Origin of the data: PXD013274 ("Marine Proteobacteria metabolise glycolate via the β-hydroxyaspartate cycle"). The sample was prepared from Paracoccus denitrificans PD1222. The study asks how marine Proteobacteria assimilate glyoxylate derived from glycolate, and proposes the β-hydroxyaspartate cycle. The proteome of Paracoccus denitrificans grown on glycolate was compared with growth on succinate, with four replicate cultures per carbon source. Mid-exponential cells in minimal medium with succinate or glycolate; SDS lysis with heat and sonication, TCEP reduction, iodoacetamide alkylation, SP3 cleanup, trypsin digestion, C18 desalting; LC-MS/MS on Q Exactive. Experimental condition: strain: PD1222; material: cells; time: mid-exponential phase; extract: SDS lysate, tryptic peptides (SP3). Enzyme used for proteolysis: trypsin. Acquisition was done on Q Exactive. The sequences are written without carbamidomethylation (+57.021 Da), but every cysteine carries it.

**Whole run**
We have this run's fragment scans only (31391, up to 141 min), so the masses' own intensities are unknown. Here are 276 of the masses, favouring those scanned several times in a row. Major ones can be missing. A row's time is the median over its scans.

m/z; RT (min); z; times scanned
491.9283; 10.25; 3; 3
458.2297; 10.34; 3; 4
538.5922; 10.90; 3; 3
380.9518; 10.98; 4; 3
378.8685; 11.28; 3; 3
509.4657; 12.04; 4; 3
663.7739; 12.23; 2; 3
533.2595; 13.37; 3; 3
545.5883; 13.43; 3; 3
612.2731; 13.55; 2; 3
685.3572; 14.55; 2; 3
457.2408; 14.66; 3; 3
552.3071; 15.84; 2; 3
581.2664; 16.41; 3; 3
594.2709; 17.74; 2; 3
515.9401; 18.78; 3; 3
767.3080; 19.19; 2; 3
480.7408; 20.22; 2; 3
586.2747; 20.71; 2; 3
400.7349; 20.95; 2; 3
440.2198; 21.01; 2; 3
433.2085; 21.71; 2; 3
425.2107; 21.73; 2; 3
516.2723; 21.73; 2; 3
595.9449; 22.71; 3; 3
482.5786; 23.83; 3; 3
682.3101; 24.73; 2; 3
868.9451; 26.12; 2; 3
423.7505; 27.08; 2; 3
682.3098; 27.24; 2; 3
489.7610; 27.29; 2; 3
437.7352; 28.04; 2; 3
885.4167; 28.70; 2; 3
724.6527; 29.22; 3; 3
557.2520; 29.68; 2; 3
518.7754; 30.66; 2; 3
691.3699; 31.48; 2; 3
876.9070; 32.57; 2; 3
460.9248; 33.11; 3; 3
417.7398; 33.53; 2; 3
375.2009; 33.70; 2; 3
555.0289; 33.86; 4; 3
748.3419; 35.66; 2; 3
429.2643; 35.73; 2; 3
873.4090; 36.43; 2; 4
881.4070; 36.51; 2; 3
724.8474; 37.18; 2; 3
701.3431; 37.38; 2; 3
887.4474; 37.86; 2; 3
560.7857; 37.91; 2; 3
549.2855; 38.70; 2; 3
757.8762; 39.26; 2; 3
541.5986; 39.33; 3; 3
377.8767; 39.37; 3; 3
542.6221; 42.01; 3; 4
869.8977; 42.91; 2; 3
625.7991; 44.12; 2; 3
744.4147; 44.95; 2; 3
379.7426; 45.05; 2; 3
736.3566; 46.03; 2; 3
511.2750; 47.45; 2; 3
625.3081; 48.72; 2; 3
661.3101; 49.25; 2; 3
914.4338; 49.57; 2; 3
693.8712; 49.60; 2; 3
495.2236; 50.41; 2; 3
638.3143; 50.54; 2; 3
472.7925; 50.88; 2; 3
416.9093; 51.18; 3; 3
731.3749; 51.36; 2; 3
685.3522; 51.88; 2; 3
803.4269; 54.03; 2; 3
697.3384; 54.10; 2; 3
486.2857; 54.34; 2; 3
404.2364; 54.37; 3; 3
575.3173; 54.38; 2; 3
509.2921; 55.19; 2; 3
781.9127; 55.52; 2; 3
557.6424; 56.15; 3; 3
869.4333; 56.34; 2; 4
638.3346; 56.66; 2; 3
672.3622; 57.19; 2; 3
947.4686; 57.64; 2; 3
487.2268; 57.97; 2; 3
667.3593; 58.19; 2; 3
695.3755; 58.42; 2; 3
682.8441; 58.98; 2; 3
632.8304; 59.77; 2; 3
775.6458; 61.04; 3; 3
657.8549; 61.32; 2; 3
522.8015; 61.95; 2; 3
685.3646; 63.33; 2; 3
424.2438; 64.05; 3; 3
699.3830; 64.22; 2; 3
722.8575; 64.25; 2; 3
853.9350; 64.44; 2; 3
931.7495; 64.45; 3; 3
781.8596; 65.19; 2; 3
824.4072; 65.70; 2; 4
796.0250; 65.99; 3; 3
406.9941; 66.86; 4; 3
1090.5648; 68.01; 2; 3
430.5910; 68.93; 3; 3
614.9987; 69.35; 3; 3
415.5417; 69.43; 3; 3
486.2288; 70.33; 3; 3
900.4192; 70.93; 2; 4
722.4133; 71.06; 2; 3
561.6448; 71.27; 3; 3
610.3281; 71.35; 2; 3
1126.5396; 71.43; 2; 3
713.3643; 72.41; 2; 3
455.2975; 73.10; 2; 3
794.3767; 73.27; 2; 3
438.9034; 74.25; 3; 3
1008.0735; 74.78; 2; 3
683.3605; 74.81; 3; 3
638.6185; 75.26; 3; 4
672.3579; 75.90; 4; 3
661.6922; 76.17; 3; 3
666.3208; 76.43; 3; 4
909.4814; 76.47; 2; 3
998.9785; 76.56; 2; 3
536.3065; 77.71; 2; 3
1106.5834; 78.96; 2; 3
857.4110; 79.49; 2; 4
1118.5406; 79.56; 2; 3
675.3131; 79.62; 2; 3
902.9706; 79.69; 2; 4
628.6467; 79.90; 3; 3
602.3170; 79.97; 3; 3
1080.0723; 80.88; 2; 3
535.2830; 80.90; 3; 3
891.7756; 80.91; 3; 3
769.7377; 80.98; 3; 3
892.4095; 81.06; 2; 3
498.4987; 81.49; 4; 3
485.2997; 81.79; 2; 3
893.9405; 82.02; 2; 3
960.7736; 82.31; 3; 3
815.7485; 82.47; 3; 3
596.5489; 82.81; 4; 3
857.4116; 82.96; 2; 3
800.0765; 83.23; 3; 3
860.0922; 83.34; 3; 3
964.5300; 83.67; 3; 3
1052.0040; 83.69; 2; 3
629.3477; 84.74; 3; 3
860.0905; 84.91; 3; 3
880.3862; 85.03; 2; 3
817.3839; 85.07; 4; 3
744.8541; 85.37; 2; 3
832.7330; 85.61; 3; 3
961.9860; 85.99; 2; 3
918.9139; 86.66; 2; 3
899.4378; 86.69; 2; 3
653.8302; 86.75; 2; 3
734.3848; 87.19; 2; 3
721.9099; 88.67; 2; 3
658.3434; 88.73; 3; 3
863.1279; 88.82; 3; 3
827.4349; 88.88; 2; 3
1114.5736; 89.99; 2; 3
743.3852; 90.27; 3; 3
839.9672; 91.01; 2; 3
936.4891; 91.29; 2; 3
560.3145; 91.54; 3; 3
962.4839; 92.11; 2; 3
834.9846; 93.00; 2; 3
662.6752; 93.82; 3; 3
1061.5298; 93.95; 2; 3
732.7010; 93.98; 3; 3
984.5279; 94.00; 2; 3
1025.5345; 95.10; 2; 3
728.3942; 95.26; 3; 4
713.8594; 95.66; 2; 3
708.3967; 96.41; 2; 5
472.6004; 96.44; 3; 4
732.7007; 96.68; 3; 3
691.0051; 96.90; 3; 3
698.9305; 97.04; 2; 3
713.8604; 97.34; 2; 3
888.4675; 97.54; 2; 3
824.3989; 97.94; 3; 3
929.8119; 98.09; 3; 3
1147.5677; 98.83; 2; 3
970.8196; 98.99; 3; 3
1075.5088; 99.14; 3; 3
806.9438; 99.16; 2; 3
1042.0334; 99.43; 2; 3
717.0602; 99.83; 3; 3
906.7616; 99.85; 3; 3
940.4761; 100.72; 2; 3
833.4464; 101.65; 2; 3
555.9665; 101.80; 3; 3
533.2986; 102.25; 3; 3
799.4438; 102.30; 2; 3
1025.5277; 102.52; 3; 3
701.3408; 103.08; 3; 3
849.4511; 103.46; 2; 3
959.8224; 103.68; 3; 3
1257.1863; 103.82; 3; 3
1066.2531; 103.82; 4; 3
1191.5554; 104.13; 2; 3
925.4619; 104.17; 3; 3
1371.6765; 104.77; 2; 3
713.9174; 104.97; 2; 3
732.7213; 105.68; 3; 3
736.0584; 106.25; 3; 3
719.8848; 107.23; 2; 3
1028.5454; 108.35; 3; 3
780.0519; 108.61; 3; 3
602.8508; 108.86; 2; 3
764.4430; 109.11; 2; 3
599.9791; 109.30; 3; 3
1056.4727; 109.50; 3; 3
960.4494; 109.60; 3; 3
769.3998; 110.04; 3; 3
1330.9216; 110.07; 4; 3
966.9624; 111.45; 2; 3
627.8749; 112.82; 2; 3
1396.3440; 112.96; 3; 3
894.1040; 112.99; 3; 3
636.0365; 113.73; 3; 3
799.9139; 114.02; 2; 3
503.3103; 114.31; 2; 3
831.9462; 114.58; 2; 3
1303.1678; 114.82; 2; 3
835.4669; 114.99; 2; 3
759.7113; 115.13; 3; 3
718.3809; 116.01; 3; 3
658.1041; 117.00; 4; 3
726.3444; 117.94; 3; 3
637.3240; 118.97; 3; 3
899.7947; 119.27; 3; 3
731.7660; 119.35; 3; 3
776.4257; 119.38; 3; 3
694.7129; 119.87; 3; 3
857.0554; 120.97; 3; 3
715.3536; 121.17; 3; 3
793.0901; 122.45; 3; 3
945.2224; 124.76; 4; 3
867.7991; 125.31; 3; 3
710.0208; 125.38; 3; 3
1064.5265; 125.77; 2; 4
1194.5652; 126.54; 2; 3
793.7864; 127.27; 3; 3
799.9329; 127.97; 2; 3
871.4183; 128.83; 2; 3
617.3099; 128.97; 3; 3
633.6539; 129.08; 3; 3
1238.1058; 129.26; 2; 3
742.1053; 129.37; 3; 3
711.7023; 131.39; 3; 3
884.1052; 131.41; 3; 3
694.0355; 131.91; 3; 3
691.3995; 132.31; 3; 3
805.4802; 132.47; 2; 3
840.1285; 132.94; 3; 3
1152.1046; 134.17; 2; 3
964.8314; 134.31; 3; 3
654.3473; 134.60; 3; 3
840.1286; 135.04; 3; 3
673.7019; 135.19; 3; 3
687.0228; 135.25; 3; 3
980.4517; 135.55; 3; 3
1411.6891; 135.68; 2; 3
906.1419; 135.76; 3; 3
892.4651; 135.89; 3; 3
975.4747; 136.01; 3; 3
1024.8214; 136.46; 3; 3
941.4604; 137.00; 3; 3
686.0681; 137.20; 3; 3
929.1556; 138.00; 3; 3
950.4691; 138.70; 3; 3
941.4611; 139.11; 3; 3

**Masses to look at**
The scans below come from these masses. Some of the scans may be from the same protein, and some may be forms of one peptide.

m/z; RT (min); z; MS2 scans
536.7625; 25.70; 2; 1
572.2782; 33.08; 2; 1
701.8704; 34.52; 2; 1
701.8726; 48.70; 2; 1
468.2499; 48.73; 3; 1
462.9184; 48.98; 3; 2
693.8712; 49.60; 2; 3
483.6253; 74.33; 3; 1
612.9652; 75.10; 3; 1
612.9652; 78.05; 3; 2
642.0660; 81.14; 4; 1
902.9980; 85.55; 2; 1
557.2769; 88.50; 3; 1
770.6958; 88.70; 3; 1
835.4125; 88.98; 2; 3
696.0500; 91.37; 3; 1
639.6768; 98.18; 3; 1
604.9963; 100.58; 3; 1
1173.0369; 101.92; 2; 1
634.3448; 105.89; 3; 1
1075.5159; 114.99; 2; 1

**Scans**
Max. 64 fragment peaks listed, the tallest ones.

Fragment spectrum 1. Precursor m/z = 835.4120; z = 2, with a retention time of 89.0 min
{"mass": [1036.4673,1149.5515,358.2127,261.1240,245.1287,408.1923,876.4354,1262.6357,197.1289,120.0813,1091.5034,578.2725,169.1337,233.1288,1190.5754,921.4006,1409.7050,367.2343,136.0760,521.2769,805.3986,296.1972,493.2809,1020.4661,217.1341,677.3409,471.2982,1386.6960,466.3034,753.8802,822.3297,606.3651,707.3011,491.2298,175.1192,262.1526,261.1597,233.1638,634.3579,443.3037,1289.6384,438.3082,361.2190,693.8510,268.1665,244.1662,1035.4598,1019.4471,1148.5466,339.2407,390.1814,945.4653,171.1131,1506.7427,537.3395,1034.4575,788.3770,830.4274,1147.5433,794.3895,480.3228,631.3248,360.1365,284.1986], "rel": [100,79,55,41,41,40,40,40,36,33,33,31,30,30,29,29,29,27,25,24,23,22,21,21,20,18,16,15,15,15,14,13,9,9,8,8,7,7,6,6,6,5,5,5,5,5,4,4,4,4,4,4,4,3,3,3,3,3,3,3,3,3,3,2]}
Peaks accounted for:
175.1192  y1
262.1526  y2
361.2190  y3
578.2725  y5
677.3409  y6
805.3986  y7
876.4354  y8
1036.4673  y9
1149.5515  y10
1262.6357  y11
1409.7050  y12
753.8802  y13(2+)
261.1240  b2
408.1923  b3
521.2769  b4
634.3579  b5
794.3895  b6
788.3770  y7-17
1019.4471  y9-17
390.1814  b3-18
233.1288  a2
493.2809  a4
606.3651  a5
217.1341  internal PF-28
233.1638  internal FL-28
245.1287  internal PF
261.1597  internal FL
358.2127  internal PFL
360.1365  internal CAQ
471.2982  internal PFLL
631.3248  internal PFLLC
120.0813  immonium F
136.0760  immonium Y
Candidates, best first:
* YPFLLCAQVGCVSR (confident, 99%)

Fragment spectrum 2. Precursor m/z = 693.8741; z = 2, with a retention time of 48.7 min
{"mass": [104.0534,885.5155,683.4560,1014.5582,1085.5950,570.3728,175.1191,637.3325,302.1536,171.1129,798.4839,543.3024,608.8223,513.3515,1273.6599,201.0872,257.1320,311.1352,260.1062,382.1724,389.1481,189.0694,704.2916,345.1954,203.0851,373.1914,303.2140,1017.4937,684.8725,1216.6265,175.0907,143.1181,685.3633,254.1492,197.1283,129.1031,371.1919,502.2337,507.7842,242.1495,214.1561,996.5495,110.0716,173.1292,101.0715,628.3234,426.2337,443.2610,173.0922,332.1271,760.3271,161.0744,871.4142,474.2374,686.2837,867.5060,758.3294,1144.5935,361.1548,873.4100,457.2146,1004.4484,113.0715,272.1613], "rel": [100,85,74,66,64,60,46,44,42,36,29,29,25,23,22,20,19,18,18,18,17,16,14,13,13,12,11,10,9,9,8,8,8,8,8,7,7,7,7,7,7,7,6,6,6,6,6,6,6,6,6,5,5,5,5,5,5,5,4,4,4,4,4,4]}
Peaks accounted for:
175.1191  y1
303.2140  y2
513.3515  y4
570.3728  y5
683.4560  y6
798.4839  y7
885.5155  y8
443.2610  y8(2+)
1014.5582  y9
507.7842  y9(2+)
1085.5950  y10
543.3024  y10(2+)
1216.6265  y11
608.8223  y11(2+)
1273.6599  y12
637.3325  y12(2+)
171.1129  b2
302.1536  b3
373.1914  b4
502.2337  b5
704.2916  b7
867.5060  y8-18
996.5495  y9-18
628.3234  y12-18(2+)
686.2837  b7-18
143.1181  a2
345.1954  a4
474.2374  a5
684.8725  precursor-18(2+)
685.3633  precursor-17(2+)
161.0744  internal GM-28
173.0922  internal AE-28
175.0907  internal MA-28
189.0694  internal GM
201.0872  internal AE
203.0851  internal MA
260.1062  internal GMA
332.1271  internal MAE
389.1481  internal GMAE
104.0534  immonium M
Candidates, best first:
* IGMAESDLGPLKR (confident, 99%)

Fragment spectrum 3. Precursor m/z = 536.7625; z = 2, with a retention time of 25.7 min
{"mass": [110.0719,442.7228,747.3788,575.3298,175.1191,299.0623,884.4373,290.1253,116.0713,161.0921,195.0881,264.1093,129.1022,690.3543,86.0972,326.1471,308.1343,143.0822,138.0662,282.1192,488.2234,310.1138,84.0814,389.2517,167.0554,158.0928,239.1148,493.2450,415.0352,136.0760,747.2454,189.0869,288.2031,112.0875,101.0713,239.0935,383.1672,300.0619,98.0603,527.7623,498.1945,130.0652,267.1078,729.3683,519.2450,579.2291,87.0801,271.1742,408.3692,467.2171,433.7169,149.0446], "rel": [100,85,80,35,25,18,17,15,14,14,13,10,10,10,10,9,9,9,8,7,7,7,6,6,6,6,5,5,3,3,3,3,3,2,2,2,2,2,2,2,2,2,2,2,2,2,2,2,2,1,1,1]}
Peaks accounted for:
175.1191  y1
288.2031  y2
389.2517  y3
575.3298  y4
690.3543  y5
747.3788  y6
884.4373  y7
442.7228  y7(2+)
493.2450  y8(2+)
189.0869  b2
326.1471  b3
383.1672  b4
498.1945  b5
158.0928  y1-17
271.1742  y2-17
729.3683  y6-18
433.7169  y7-18(2+)
308.1343  b3-18
161.0921  a2
527.7623  precursor-18(2+)
195.0881  internal HG
239.1148  internal TH
310.1138  internal HGD
86.0972  immonium L/I
110.0719  immonium H
112.0875  immonium R-17
Candidates, best first:
* STHGDWTLR (confident, 99%)

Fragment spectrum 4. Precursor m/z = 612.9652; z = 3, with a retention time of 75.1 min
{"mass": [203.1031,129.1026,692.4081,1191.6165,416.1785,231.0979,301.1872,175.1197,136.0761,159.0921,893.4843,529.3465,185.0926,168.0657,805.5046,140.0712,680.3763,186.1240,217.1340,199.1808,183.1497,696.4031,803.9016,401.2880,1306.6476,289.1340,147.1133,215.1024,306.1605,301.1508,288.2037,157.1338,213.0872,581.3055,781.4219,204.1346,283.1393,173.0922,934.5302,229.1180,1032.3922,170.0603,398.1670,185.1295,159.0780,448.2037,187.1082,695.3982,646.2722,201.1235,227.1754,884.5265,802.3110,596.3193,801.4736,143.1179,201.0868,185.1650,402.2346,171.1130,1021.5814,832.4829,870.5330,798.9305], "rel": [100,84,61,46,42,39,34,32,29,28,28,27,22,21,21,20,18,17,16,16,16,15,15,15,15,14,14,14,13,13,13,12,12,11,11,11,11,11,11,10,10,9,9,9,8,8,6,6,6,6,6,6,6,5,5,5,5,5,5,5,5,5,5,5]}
Peaks accounted for:
175.1197  y1
288.2037  y2
401.2880  y3
529.3465  y4
692.4081  y5
805.5046  y6
934.5302  y7
1191.6165  y9
596.3193  y9(2+)
1306.6476  y10
803.9016  y13(2+)
231.0979  b2
646.2722  b6
1032.3922  b9
213.0872  b2-18
203.1031  a2
186.1240  internal GK
199.1808  internal LL-28
227.1754  internal LL
301.1508  internal DGK
416.1785  internal DGKD
136.0761  immonium Y
Candidates, best first:
* TEDGKDPCELYQLLR (confident, 99%)

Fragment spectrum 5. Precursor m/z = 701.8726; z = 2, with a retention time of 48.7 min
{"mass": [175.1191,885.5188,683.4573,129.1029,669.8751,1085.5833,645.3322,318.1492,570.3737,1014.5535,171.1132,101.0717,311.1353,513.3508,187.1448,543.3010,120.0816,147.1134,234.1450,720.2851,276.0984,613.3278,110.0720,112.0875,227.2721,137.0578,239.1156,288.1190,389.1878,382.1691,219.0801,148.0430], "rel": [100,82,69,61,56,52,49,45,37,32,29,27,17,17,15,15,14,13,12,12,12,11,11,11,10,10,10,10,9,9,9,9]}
Compared with scan 2, the neutral mass is about 16.00 Da heavier. Recurring here: that scan's b2, y1, y4, y5, y6, y8, y9 and y10(2+). Shifted by that mass, divided by the ion's charge: that scan's b3 to 318.1492, b4 to 389.1878, b7 to 720.2851, y12(2+) to 645.3322.
Peaks accounted for:
175.1191  y1
513.3508  y4
570.3737  y5
683.4573  y6
885.5188  y8
1014.5535  y9
543.3010  y10(2+)
645.3322  y12(2+)
171.1132  b2
318.1492  b3
389.1878  b4
720.2851  b7
613.3278  y12-64(2+)
669.8751  precursor-64(2+)
219.0801  internal M[Oxidation]A
288.1190  internal AES
112.0875  immonium R-17
Candidates, best first:
* IGM[Oxidation]AESDLGPLKR (confident, 99%)

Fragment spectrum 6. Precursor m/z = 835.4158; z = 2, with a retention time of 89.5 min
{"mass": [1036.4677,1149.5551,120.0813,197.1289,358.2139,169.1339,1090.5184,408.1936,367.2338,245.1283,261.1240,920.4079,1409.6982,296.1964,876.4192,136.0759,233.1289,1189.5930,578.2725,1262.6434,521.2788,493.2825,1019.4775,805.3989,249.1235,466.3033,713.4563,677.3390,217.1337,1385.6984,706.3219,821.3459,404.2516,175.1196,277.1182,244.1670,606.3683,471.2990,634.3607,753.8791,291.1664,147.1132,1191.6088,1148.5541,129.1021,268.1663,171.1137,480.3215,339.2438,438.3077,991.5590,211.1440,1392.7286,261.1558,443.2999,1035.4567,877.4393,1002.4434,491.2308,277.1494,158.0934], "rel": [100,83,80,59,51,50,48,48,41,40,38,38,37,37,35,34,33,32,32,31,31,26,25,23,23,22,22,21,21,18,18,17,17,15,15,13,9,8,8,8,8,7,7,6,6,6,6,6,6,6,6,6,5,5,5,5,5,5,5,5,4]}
Same precursor as scan 1. Shared peaks include that scan's y1, y5, y6, y7, y9, y11, y12 and y13(2+).
Peaks accounted for:
175.1196  y1
578.2725  y5
677.3390  y6
805.3989  y7
1036.4677  y9
1262.6434  y11
1409.6982  y12
753.8791  y13(2+)
261.1240  b2
408.1936  b3
521.2788  b4
634.3607  b5
158.0934  y1-17
245.1283  y2-17
233.1289  a2
493.2825  a4
606.3683  a5
358.2139  internal PFL
471.2990  internal PFLL
120.0813  immonium F
136.0759  immonium Y
Candidates, best first:
* YPFLLCAQVGCVSR (confident, 99%)

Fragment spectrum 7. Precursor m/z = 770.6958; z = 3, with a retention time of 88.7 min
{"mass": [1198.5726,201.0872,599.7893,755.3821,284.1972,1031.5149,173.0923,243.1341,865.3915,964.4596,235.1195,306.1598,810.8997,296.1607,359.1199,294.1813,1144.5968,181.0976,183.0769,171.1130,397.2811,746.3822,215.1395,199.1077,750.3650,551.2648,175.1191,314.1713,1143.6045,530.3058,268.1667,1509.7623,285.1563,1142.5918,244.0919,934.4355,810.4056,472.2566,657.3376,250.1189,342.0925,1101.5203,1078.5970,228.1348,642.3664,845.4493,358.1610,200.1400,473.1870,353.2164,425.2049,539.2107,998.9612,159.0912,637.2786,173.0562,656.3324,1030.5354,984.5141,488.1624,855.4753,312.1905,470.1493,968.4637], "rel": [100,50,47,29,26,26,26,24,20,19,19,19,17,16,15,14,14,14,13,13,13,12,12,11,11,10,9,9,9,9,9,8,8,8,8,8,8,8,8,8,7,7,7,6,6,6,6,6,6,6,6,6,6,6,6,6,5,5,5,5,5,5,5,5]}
Peaks accounted for:
175.1191  y1
306.1598  y2
637.2786  y5
750.3650  y6
865.3915  y7
964.4596  y8
1101.5203  y9
551.2648  y9(2+)
1198.5726  y10
599.7893  y10(2+)
656.3324  y11(2+)
1509.7623  y13
755.3821  y13(2+)
934.4355  y16(2+)
998.9612  y17(2+)
201.0872  b2
314.1713  b3
746.3822  y13-18(2+)
810.4056  y14-18(2+)
810.8997  y14-17(2+)
183.0769  b2-18
296.1607  b3-18
425.2049  b4-18
173.0923  a2
171.1130  internal PT-28
181.0976  internal PT-18
199.1077  internal PT
215.1395  internal TI
235.1195  internal PH
243.1341  internal LE
244.0919  internal DQ
294.1813  internal PTI-18
312.1905  internal PTI
358.1610  internal LED
359.1199  internal DDQ
473.1870  internal LEDD
488.1624  internal EDDQ
Candidates, best first:
* EALEDDQPTIPHVDIMAEMR (confident, 99%)

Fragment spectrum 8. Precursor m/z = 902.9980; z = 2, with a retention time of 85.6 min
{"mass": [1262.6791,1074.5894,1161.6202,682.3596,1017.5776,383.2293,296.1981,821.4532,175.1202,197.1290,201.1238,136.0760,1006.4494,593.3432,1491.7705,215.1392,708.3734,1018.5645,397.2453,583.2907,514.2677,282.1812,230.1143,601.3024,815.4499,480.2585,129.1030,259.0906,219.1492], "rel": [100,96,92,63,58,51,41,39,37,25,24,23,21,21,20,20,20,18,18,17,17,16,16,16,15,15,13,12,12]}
Peaks accounted for:
175.1202  y1
480.2585  y4
593.3432  y5
708.3734  y6
821.4532  y7
1017.5776  y9
1074.5894  y10
1161.6202  y11
1262.6791  y12
1491.7705  y14
215.1392  b2
197.1290  b2-18
296.1981  b3-18
397.2453  b4-18
201.1238  internal TV
230.1143  internal TQ
136.0760  immonium Y
Candidates, best first:
* LTVTQTSGPVLDIAAYR (confident, 99%)

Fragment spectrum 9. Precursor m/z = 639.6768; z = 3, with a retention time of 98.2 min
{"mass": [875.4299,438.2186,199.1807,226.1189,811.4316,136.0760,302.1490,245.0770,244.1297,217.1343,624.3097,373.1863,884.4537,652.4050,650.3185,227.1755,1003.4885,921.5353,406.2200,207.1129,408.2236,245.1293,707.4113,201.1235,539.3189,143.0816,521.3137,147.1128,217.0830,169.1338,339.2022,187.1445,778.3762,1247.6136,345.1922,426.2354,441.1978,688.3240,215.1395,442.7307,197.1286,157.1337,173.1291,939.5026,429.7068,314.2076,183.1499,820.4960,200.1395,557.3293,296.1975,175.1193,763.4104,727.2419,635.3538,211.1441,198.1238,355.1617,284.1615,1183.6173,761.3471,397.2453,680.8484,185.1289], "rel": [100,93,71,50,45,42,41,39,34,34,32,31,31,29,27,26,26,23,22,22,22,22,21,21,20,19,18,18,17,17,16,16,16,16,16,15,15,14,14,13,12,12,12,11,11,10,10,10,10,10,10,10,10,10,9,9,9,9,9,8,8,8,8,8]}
Peaks accounted for:
147.1128  y1
650.3185  y5
778.3762  y6
875.4299  y7
438.2186  y7(2+)
1003.4885  y9
1247.6136  y11
624.3097  y11(2+)
680.8484  y12(2+)
143.0816  b2
244.1297  b3
557.3293  b6
761.3471  y6-17
811.4316  y7-64
406.2200  y7-64(2+)
429.7068  y7-17(2+)
1183.6173  y11-64
226.1189  b3-18
339.2022  b4-18
426.2354  b5-18
539.3189  b6-18
652.4050  b7-18
296.1975  internal LSL-18
302.1490  internal PFG
314.2076  internal LSL
355.1617  internal PQE
373.1863  internal PFGA
Candidates, best first:
* AATLSLLPFGAPQEQM[Oxidation]VK (confident, 99%)

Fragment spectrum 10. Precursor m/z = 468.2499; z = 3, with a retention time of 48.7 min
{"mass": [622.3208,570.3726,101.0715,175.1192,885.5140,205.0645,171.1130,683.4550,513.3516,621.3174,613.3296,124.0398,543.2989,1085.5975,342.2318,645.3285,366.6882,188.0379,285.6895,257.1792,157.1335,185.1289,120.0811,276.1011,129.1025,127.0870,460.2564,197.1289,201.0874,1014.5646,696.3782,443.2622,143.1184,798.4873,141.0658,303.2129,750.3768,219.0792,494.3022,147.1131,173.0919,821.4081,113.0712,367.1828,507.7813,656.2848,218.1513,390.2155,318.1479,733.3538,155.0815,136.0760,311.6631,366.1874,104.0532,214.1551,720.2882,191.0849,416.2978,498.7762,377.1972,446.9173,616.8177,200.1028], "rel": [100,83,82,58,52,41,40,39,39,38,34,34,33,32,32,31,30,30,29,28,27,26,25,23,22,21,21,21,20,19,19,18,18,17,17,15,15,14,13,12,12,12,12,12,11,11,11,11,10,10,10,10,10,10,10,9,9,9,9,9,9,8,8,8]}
Same neutral mass as scan 5, in a different charge state and at about the same time. The peaks in common include that scan's y1, y4, y5, y6, y8, y9, y10(2+) and y12(2+).
Peaks accounted for:
175.1192  y1
303.2129  y2
416.2978  y3
513.3516  y4
257.1792  y4(2+)
570.3726  y5
285.6895  y5(2+)
683.4550  y6
342.2318  y6(2+)
798.4873  y7
885.5140  y8
443.2622  y8(2+)
1014.5646  y9
507.7813  y9(2+)
1085.5975  y10
543.2989  y10(2+)
616.8177  y11(2+)
645.3285  y12(2+)
171.1130  b2
318.1479  b3
720.2882  b7
498.7762  y9-18(2+)
613.3296  y12-64(2+)
656.2848  b7-64
143.1184  a2
446.9173  precursor-64(3+)
127.0870  internal GP-28
155.0815  internal GP
173.0919  internal AE-28
191.0849  internal M[Oxidation]A-28
201.0874  internal AE
205.0645  internal GM[Oxidation]
219.0792  internal M[Oxidation]A
276.1011  internal GM[Oxidation]A
104.0532  immonium M
Candidates, best first:
* IGM[Oxidation]AESDLGPLKR (confident, 99%)

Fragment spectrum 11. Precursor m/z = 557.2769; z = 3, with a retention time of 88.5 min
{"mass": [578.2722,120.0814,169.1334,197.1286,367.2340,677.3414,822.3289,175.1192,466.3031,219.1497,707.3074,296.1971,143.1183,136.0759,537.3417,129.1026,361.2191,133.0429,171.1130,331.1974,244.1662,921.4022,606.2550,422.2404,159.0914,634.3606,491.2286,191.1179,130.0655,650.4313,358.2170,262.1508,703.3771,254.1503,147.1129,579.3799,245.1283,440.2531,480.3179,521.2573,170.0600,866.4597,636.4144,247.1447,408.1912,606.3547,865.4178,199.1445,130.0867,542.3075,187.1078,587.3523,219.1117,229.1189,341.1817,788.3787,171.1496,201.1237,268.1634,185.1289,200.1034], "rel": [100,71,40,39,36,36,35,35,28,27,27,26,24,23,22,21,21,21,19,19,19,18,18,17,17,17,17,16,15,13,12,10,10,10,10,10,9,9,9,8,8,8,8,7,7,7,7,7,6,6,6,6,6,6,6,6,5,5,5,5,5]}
The same neutral mass as scan 1, in a different charge state and at about the same time. Recurring here: that scan's b3, b5, y1, y2, y3, y5 and y6.
Peaks accounted for:
175.1192  y1
262.1508  y2
361.2191  y3
521.2573  y4
578.2722  y5
677.3414  y6
408.1912  b3
634.3606  b5
865.4178  b7
245.1283  y2-17
788.3787  y7-17
120.0814  immonium F
133.0429  immonium C(cam)
136.0759  immonium Y
Candidates, best first:
* YPFLLCAQVGCVSR (confident, 99%)

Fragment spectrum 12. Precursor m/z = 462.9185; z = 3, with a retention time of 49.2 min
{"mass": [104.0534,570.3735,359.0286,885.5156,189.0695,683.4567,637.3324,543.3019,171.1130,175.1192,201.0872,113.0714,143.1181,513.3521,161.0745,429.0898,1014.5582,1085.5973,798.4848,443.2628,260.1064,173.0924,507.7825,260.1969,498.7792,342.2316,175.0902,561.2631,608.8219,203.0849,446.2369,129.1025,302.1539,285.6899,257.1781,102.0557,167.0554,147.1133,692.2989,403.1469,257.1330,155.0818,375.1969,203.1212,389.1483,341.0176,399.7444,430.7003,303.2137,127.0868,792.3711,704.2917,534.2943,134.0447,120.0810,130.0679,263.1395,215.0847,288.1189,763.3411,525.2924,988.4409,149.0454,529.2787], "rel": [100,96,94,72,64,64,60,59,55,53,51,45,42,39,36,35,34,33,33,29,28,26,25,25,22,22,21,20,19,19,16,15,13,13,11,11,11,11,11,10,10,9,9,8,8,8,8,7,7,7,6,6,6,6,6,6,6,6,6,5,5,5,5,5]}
Same neutral mass as scan 2, at another charge. Shared peaks include scan 2's y8, y8(2+), y9, y9(2+), y10, y10(2+), y11(2+) and y12(2+).
Peaks accounted for:
175.1192  y1
303.2137  y2
513.3521  y4
257.1781  y4(2+)
570.3735  y5
285.6899  y5(2+)
683.4567  y6
342.2316  y6(2+)
798.4848  y7
399.7444  y7(2+)
885.5156  y8
443.2628  y8(2+)
1014.5582  y9
507.7825  y9(2+)
1085.5973  y10
543.3019  y10(2+)
608.8219  y11(2+)
637.3324  y12(2+)
171.1130  b2
302.1539  b3
704.2917  b7
498.7792  y9-18(2+)
534.2943  y10-18(2+)
143.1181  a2
127.0868  internal GP-28
155.0818  internal GP
161.0745  internal GM-28
173.0924  internal AE-28
175.0902  internal MA-28
189.0695  internal GM
201.0872  internal AE
203.0849  internal MA
260.1064  internal GMA
288.1189  internal AES
389.1483  internal GMAE
403.1469  internal AESD
102.0557  immonium E
104.0534  immonium M
Candidates, best first:
* IGMAESDLGPLKR (confident, 99%)
Another precursor seems to contribute: AVMVAGPAMDAAER, 3+, precursor 463.56. Ions: y3 375.1969, y4 446.2369, b6 529.2787, y5 561.2631, y6 692.2989, y7 763.3411

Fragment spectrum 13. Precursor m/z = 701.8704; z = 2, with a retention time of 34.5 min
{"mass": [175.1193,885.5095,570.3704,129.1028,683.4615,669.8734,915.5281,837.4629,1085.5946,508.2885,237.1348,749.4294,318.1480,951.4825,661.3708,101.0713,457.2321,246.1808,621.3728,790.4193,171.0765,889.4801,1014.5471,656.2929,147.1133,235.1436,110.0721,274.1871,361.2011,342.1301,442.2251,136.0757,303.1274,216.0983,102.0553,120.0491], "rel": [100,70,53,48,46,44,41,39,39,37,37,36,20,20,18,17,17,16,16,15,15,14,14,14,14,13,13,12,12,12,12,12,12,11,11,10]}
The same neutral mass as scan 10, at another charge, but 14 min earlier. Shared peaks include that scan's b3, y1, y5, y6, y8, y9 and y10.
Peaks accounted for:
175.1193  y1
570.3704  y5
683.4615  y6
885.5095  y8
1014.5471  y9
1085.5946  y10
318.1480  b3
656.2929  b7-64
669.8734  precursor-64(2+)
102.0553  immonium E
Candidates, best first:
* IGM[Oxidation]AESDLGPLKR (confident, 99%)
Another precursor seems to contribute: STNM[Oxidation]DSGAIAYVR, 2+, precursor 700.83. Ions: y2 274.1871, b3 303.1274, y4 508.2885, y5 621.3728, y7 749.4294, y9 951.4825

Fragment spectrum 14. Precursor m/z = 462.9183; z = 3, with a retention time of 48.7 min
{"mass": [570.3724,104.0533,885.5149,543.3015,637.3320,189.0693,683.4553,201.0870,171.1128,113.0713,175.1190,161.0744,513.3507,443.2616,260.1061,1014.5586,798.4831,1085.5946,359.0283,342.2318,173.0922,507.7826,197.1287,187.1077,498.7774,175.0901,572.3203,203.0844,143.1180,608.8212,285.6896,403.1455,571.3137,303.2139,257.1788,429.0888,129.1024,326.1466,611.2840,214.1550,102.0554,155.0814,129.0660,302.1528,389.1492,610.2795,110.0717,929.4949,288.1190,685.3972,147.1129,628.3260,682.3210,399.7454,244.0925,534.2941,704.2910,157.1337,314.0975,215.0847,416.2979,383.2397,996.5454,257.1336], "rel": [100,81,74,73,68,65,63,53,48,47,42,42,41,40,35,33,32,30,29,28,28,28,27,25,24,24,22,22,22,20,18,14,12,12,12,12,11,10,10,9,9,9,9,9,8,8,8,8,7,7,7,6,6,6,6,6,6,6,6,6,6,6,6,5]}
The same neutral mass as scan 2, at another charge and at about the same time. Recurring here: that scan's y8, y8(2+), y9, y9(2+), y10, y10(2+), y11(2+) and y12(2+).
Peaks accounted for:
175.1190  y1
303.2139  y2
416.2979  y3
513.3507  y4
257.1788  y4(2+)
570.3724  y5
285.6896  y5(2+)
683.4553  y6
342.2318  y6(2+)
798.4831  y7
399.7454  y7(2+)
885.5149  y8
443.2616  y8(2+)
1014.5586  y9
507.7826  y9(2+)
1085.5946  y10
543.3015  y10(2+)
608.8212  y11(2+)
637.3320  y12(2+)
171.1128  b2
302.1528  b3
704.2910  b7
996.5454  y9-18
498.7774  y9-18(2+)
534.2941  y10-18(2+)
628.3260  y12-18(2+)
143.1180  a2
155.0814  internal GP
161.0744  internal GM-28
173.0922  internal AE-28
175.0901  internal MA-28
189.0693  internal GM
201.0870  internal AE
203.0844  internal MA
260.1061  internal GMA
288.1190  internal AES
389.1492  internal GMAE
403.1455  internal AESD
102.0554  immonium E
104.0533  immonium M
Candidates, best first:
* IGMAESDLGPLKR (confident, 99%)

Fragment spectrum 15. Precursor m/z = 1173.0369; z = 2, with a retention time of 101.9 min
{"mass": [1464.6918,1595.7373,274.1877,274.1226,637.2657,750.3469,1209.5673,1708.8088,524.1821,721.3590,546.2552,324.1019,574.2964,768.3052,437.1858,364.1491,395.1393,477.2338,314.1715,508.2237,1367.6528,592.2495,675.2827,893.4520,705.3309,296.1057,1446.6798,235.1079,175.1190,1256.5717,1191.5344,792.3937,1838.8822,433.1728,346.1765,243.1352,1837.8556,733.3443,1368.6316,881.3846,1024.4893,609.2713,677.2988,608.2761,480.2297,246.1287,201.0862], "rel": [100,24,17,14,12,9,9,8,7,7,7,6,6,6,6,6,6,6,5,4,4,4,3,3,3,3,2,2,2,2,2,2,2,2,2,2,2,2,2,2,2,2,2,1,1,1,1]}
Peaks accounted for:
175.1190  y1
274.1877  y2
574.2964  y5
721.3590  y6
792.3937  y7
893.4520  y8
1024.4893  y9
1209.5673  y11
1367.6528  y13
1464.6918  y14
1595.7373  y15
1708.8088  y16
1837.8556  y17
274.1226  b2
437.1858  b3
508.2237  b4
637.2657  b5
750.3469  b6
881.3846  b7
1446.6798  y14-18
246.1287  a2
480.2297  a4
609.2713  a5
201.0862  internal AE
235.1079  internal YA
243.1352  internal EL
296.1057  internal CY-28
314.1715  internal AEL
324.1019  internal CY
364.1491  internal YAE
395.1393  internal CYA
477.2338  internal YAEL
524.1821  internal CYAE
Candidates, best first:
* LCYAELMPSAGQMTAFGQDVR (confident, 99%)

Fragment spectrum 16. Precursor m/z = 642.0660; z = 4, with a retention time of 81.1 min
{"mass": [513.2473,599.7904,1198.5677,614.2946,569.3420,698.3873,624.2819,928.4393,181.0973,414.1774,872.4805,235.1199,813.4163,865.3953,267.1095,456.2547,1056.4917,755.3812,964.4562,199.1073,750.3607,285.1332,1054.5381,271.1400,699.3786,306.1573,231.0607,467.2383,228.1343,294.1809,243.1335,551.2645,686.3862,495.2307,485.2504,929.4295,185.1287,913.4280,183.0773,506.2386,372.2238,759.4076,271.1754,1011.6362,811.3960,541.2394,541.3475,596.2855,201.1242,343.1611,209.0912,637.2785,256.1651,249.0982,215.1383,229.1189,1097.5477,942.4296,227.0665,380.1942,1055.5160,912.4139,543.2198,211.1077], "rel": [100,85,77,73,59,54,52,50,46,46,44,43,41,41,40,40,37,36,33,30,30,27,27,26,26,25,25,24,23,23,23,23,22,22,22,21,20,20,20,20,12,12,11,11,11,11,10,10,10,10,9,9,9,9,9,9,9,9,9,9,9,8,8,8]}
Against scan 7, this peptide measures about 255.17 Da heavier. The peaks in common include scan 7's y5, y6, y7, y8, y9(2+), y10, y10(2+) and y13(2+). Moved by the same mass: that scan's b2 to 456.2547 (b4 here), b3 to 569.3420 (b5 here).
Peaks accounted for:
306.1573  y2
506.2386  y4
637.2785  y5
750.3607  y6
865.3953  y7
964.4562  y8
551.2645  y9(2+)
1198.5677  y10
599.7904  y10(2+)
755.3812  y13(2+)
1055.5160  y18(2+)
456.2547  b4
569.3420  b5
698.3873  b6
813.4163  b7
928.4393  b8
1056.4917  b9
541.3475  a5
Candidates, best first:
* VREALEDDQPTIPHVDIMAEMR (confident, 99%)

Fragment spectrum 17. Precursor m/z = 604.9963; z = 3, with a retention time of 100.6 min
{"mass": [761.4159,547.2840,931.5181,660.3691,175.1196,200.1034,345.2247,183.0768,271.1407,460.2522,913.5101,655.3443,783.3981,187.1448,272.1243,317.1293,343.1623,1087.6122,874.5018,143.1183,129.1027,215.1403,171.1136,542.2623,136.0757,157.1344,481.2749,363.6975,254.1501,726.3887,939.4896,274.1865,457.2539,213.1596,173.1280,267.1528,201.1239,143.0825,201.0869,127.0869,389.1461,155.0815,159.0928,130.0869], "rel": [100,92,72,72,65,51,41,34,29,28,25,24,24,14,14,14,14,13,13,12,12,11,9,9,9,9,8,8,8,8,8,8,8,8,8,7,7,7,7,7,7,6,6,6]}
Peaks accounted for:
175.1196  y1
274.1865  y2
345.2247  y3
460.2522  y4
547.2840  y5
660.3691  y6
761.4159  y7
874.5018  y8
931.5181  y9
1087.6122  y11
200.1034  b2
271.1407  b3
542.2623  b6
655.3443  b7
783.3981  b9
939.4896  b11
913.5101  y9-18
183.0768  b2-17
143.0825  internal AA
143.1183  internal GL-28
171.1136  internal GL
173.1280  internal LS-28
187.1448  internal LT-28
201.0869  internal AE
201.1239  internal LS
215.1403  internal LT
272.1243  internal AAE
343.1623  internal AAEA
Candidates, best first:
* AQAAEALAGVGLTLSDAVR (confident, 99%)

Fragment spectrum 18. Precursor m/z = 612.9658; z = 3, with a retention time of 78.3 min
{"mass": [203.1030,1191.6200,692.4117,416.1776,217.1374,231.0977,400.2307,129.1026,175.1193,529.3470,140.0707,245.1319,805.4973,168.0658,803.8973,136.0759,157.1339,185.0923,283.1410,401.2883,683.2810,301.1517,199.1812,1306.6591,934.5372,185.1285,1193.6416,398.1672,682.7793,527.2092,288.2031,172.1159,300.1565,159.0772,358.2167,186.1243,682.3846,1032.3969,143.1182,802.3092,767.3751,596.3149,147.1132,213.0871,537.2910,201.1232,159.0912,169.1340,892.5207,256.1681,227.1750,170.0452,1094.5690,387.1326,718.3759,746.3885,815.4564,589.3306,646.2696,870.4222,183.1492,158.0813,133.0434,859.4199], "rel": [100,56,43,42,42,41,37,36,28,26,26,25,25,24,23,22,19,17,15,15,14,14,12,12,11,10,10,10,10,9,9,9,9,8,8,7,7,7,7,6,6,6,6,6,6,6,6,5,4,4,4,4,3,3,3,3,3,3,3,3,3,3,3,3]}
The same precursor as scan 4, but 3 min later. Shared peaks include scan 4's y4, y5, y6, y7, y9, y9(2+), y10 and y13(2+).
Peaks accounted for:
175.1193  y1
288.2031  y2
401.2883  y3
529.3470  y4
692.4117  y5
805.4973  y6
934.5372  y7
1094.5690  y8
1191.6200  y9
596.3149  y9(2+)
1306.6591  y10
746.3885  y12(2+)
803.8973  y13(2+)
231.0977  b2
646.2696  b6
1032.3969  b9
859.4199  y14-18(2+)
213.0871  b2-18
203.1030  a2
186.1243  internal GK
199.1812  internal LL-28
227.1750  internal LL
301.1517  internal DGK
387.1326  internal PCE
416.1776  internal DGKD
133.0434  immonium C(cam)
136.0759  immonium Y
Candidates, best first:
* TEDGKDPCELYQLLR (confident, 99%)

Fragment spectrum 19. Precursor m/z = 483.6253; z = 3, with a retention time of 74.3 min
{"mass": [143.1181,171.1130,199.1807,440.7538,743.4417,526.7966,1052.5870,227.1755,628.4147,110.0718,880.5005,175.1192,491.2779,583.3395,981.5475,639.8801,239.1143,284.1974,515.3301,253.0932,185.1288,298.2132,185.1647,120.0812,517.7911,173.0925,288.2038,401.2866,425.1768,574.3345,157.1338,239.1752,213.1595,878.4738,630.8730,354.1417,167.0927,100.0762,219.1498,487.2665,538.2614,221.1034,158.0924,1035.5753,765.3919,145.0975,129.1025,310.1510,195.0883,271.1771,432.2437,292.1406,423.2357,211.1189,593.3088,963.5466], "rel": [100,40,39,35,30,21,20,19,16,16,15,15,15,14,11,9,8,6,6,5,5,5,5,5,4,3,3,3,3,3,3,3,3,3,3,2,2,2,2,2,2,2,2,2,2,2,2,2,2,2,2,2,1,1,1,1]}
Peaks accounted for:
175.1192  y1
288.2038  y2
401.2866  y3
515.3301  y4
628.4147  y5
743.4417  y6
880.5005  y7
440.7538  y7(2+)
981.5475  y8
491.2779  y8(2+)
1052.5870  y9
526.7966  y9(2+)
583.3395  y10(2+)
639.8801  y11(2+)
171.1130  b2
284.1974  b3
158.0924  y1-17
271.1771  y2-17
432.2437  y7-17(2+)
963.5466  y8-18
517.7911  y9-18(2+)
574.3345  y10-18(2+)
630.8730  y11-18(2+)
143.1181  a2
145.0975  internal AT-28
157.1338  internal IA-28
173.0925  internal AT
185.1288  internal IA
185.1647  internal VL-28
199.1807  internal LI-28
211.1189  internal TH-28
213.1595  internal VL
221.1034  internal TH-18
227.1755  internal LI
239.1143  internal TH
253.0932  internal HD
292.1406  internal ATH-18
298.2132  internal LIA
310.1510  internal ATH
354.1417  internal THD
423.2357  internal IATH
425.1768  internal ATHD
110.0718  immonium H
Candidates, best first:
* AVLIATHDLNLIR (confident, 99%)

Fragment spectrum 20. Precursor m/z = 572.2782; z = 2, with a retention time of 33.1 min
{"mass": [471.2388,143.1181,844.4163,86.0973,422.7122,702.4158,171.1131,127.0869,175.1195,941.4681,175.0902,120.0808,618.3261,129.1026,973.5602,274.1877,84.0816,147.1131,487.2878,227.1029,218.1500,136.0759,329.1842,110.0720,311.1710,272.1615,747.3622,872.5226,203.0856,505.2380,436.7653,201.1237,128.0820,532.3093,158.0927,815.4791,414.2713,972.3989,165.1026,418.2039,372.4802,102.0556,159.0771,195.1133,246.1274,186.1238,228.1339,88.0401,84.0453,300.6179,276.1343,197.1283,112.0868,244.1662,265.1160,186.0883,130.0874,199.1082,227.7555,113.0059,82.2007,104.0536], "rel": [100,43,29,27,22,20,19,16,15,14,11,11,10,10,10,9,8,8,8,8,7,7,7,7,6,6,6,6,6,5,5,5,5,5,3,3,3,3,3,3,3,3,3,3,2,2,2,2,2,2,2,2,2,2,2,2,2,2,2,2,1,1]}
Peaks accounted for:
175.1195  y1
418.2039  y4
505.2380  y5
618.3261  y6
747.3622  y7
844.4163  y8
422.7122  y8(2+)
941.4681  y9
471.2388  y9(2+)
203.0856  b2
158.0927  y1-17
175.0902  a2
195.1133  internal PP
199.1082  internal PE-28
201.1237  internal LS
227.1029  internal PE
84.0453  immonium E-18
86.0973  immonium L/I
102.0556  immonium E
104.0536  immonium M
112.0868  immonium R-17
Candidates, best first:
* AMPPELSGGER (confident, 99%)

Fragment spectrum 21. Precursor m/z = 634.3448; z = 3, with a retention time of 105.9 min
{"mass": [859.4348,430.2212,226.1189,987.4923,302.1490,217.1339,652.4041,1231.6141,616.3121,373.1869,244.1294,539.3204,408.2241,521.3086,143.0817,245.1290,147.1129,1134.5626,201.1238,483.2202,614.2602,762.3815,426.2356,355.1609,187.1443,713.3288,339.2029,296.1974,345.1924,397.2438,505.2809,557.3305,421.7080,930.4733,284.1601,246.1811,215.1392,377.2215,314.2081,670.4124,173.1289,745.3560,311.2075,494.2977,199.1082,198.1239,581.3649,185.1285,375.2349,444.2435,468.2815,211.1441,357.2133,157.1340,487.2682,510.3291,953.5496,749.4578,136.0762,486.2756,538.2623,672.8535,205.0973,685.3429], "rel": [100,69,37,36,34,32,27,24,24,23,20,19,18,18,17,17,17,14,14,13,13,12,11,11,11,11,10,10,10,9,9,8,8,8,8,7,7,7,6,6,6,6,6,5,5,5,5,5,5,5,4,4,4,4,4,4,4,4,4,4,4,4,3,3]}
Against scan 9, this peptide measures about 16.00 Da lighter. Recurring here: scan 9's b2, b3, b6 and y1. Moved by the same mass, divided by the ion's charge: scan 9's y6 to 762.3815, y7 to 859.4348, y7(2+) to 430.2212, y9 to 987.4923, y11 to 1231.6141.
Peaks accounted for:
147.1129  y1
246.1811  y2
377.2215  y3
505.2809  y4
762.3815  y6
859.4348  y7
430.2212  y7(2+)
930.4733  y8
987.4923  y9
1134.5626  y10
1231.6141  y11
616.3121  y11(2+)
672.8535  y12(2+)
143.0817  b2
244.1294  b3
357.2133  b4
444.2435  b5
557.3305  b6
670.4124  b7
487.2682  y4-18
745.3560  y6-17
421.7080  y7-17(2+)
226.1189  b3-18
339.2029  b4-18
426.2356  b5-18
539.3204  b6-18
652.4041  b7-18
749.4578  b8-18
953.5496  b10-18
173.1289  internal LS-28
187.1443  internal TL-28
201.1238  internal LS
205.0973  internal FG
211.1441  internal LP
215.1392  internal TL
217.1339  internal PF-28
245.1290  internal PF
296.1974  internal LSL-18
302.1490  internal PFG
314.2081  internal LSL
355.1609  internal PQE
373.1869  internal PFGA
483.2202  internal PQEQ
614.2602  internal PQEQM
713.3288  internal PQEQMV
Candidates, best first:
* AATLSLLPFGAPQEQMVK (confident, 99%)

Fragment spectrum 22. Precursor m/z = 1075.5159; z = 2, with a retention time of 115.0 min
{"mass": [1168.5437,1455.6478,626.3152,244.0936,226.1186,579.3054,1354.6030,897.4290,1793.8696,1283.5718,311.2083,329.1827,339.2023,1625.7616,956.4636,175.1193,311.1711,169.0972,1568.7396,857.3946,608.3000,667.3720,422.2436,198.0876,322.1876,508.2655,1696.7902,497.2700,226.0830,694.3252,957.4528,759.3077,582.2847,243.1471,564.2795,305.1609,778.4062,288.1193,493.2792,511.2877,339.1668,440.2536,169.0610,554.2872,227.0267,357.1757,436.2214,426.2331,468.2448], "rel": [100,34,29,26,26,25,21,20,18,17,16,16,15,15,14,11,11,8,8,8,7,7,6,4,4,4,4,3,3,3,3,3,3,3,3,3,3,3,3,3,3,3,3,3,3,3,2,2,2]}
Peaks accounted for:
175.1193  y1
322.1876  y2
508.2655  y3
579.3054  y4
694.3252  y5
857.3946  y6
956.4636  y7
1168.5437  y9
1283.5718  y10
1354.6030  y11
1455.6478  y12
1568.7396  y13
1625.7616  y14
1696.7902  y15
1793.8696  y16
897.4290  y16(2+)
244.0936  b3
357.1757  b4
582.2847  b7
305.1609  y2-17
169.0610  b2-18
226.0830  b3-18
339.1668  b4-18
436.2214  b5-18
564.2795  b7-18
778.4062  b9-18
329.1827  a4
169.0972  internal PA
226.1186  internal PAG
288.1193  internal TAD
339.2023  internal GLPA
440.2536  internal PAGLT
511.2877  internal PAGLTA
Candidates, best first:
* EGGLPAGLTADPDVYDAWFR (confident, 99%)

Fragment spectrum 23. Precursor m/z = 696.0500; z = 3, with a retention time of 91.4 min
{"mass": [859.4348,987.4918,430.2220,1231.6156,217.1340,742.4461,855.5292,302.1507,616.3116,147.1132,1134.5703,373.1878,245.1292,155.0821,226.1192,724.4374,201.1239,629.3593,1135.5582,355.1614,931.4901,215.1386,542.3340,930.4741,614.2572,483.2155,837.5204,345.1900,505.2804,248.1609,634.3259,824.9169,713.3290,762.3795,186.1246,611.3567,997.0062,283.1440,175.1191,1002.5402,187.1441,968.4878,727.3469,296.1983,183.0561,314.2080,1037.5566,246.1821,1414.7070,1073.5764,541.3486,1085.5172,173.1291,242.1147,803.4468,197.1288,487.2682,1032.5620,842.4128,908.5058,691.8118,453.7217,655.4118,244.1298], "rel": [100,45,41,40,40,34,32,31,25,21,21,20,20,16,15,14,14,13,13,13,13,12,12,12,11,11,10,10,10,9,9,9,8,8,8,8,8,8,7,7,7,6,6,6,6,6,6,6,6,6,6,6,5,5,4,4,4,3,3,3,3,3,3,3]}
Compared with scan 21, this peptide measures about 185.12 Da heavier. The peaks in common include scan 21's y6, y7, y7(2+), y8, y9, y10, y11 and y11(2+). Moved by the same mass: scan 21's b4 to 542.3340 (b6 here), b5 to 629.3593 (b7 here), b6 to 742.4461 (b8 here), b7 to 855.5292 (b9 here).
Peaks accounted for:
147.1132  y1
246.1821  y2
505.2804  y4
634.3259  y5
762.3795  y6
859.4348  y7
430.2220  y7(2+)
930.4741  y8
987.4918  y9
1134.5703  y10
1231.6156  y11
616.3116  y11(2+)
186.1246  b2
542.3340  b6
629.3593  b7
742.4461  b8
855.5292  b9
487.2682  y4-18
842.4128  y7-17
611.3567  b7-18
724.4374  b8-18
837.5204  b9-18
173.1291  internal LS-28
187.1441  internal TL-28
197.1288  internal TL-18
201.1239  internal LS
215.1386  internal TL
217.1340  internal PF-28
226.1192  internal PQ
244.1298  internal AAT
245.1292  internal PF
296.1983  internal LSL-18
302.1507  internal PFG
314.2080  internal LSL
355.1614  internal PQE
373.1878  internal PFGA
614.2572  internal PQEQM
713.3290  internal PQEQMV
Candidates, best first:
* GKAATLSLLPFGAPQEQMVK (confident, 99%)

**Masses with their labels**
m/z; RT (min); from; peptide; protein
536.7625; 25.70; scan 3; STHGDWTLR; Invasion associated locus B family protein (A1B1T8)
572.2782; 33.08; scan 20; AMPPELSGGER; ABC transporter related protein (A1B3L5)
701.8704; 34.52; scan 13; IGM[Oxidation]AESDLGPLKR; Invasion associated locus B family protein (A1B1T8)
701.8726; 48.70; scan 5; IGM[Oxidation]AESDLGPLKR; Invasion associated locus B family protein (A1B1T8)
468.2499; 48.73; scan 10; IGM[Oxidation]AESDLGPLKR; Invasion associated locus B family protein (A1B1T8)
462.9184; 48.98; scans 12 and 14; IGMAESDLGPLKR; Invasion associated locus B family protein (A1B1T8)
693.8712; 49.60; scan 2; IGMAESDLGPLKR; Invasion associated locus B family protein (A1B1T8)
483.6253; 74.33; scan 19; AVLIATHDLNLIR; ABC transporter related protein (A1B3L5)
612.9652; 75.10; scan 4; TEDGKDPCELYQLLR; Invasion associated locus B family protein (A1B1T8)
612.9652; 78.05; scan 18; TEDGKDPCELYQLLR; Invasion associated locus B family protein (A1B1T8)
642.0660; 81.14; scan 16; VREALEDDQPTIPHVDIMAEMR; Addiction module antitoxin, RelB/DinJ family (A1B815)
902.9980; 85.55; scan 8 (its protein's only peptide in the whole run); LTVTQTSGPVLDIAAYR; Uncharacterized protein (A1AZX1) (rests on one peptide)
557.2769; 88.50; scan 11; YPFLLCAQVGCVSR; Invasion associated locus B family protein (A1B1T8)
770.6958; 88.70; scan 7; EALEDDQPTIPHVDIMAEMR; Addiction module antitoxin, RelB/DinJ family (A1B815)
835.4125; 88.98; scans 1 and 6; YPFLLCAQVGCVSR; Invasion associated locus B family protein (A1B1T8)
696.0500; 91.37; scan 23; GKAATLSLLPFGAPQEQMVK; Invasion associated locus B family protein (A1B1T8)
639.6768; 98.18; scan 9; AATLSLLPFGAPQEQM[Oxidation]VK; Invasion associated locus B family protein (A1B1T8)
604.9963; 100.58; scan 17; AQAAEALAGVGLTLSDAVR; Addiction module antitoxin, RelB/DinJ family (A1B815)
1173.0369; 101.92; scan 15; LCYAELMPSAGQMTAFGQDVR; ABC transporter related protein (A1B3L5)
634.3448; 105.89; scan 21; AATLSLLPFGAPQEQMVK; Invasion associated locus B family protein (A1B1T8)
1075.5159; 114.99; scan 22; EGGLPAGLTADPDVYDAWFR; Addiction module antitoxin, RelB/DinJ family (A1B815)

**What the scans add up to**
- Scans 1, 2, 3, 4, 5, 6, 9, 10, 11, 12, 13, 14, 18, 21 and 23: 6 peptides of Invasion associated locus B family protein (Pden_1381, A1B1T8). These scans cover residues 103-111, 115-129 and 178-224 of its 262 residues.
- Scans 7, 16, 17 and 22: 4 peptides of Addiction module antitoxin, RelB/DinJ family (Pden_3591, A1B815). These scans cover residues 18-36, 45-64 and 67-88 of its 97 residues.
- Scans 15, 19 and 20: 3 peptides of ABC transporter related protein (Pden_2017, A1B3L5). These scans cover residues 47-67, 131-141 and 187-199 of its 224 residues.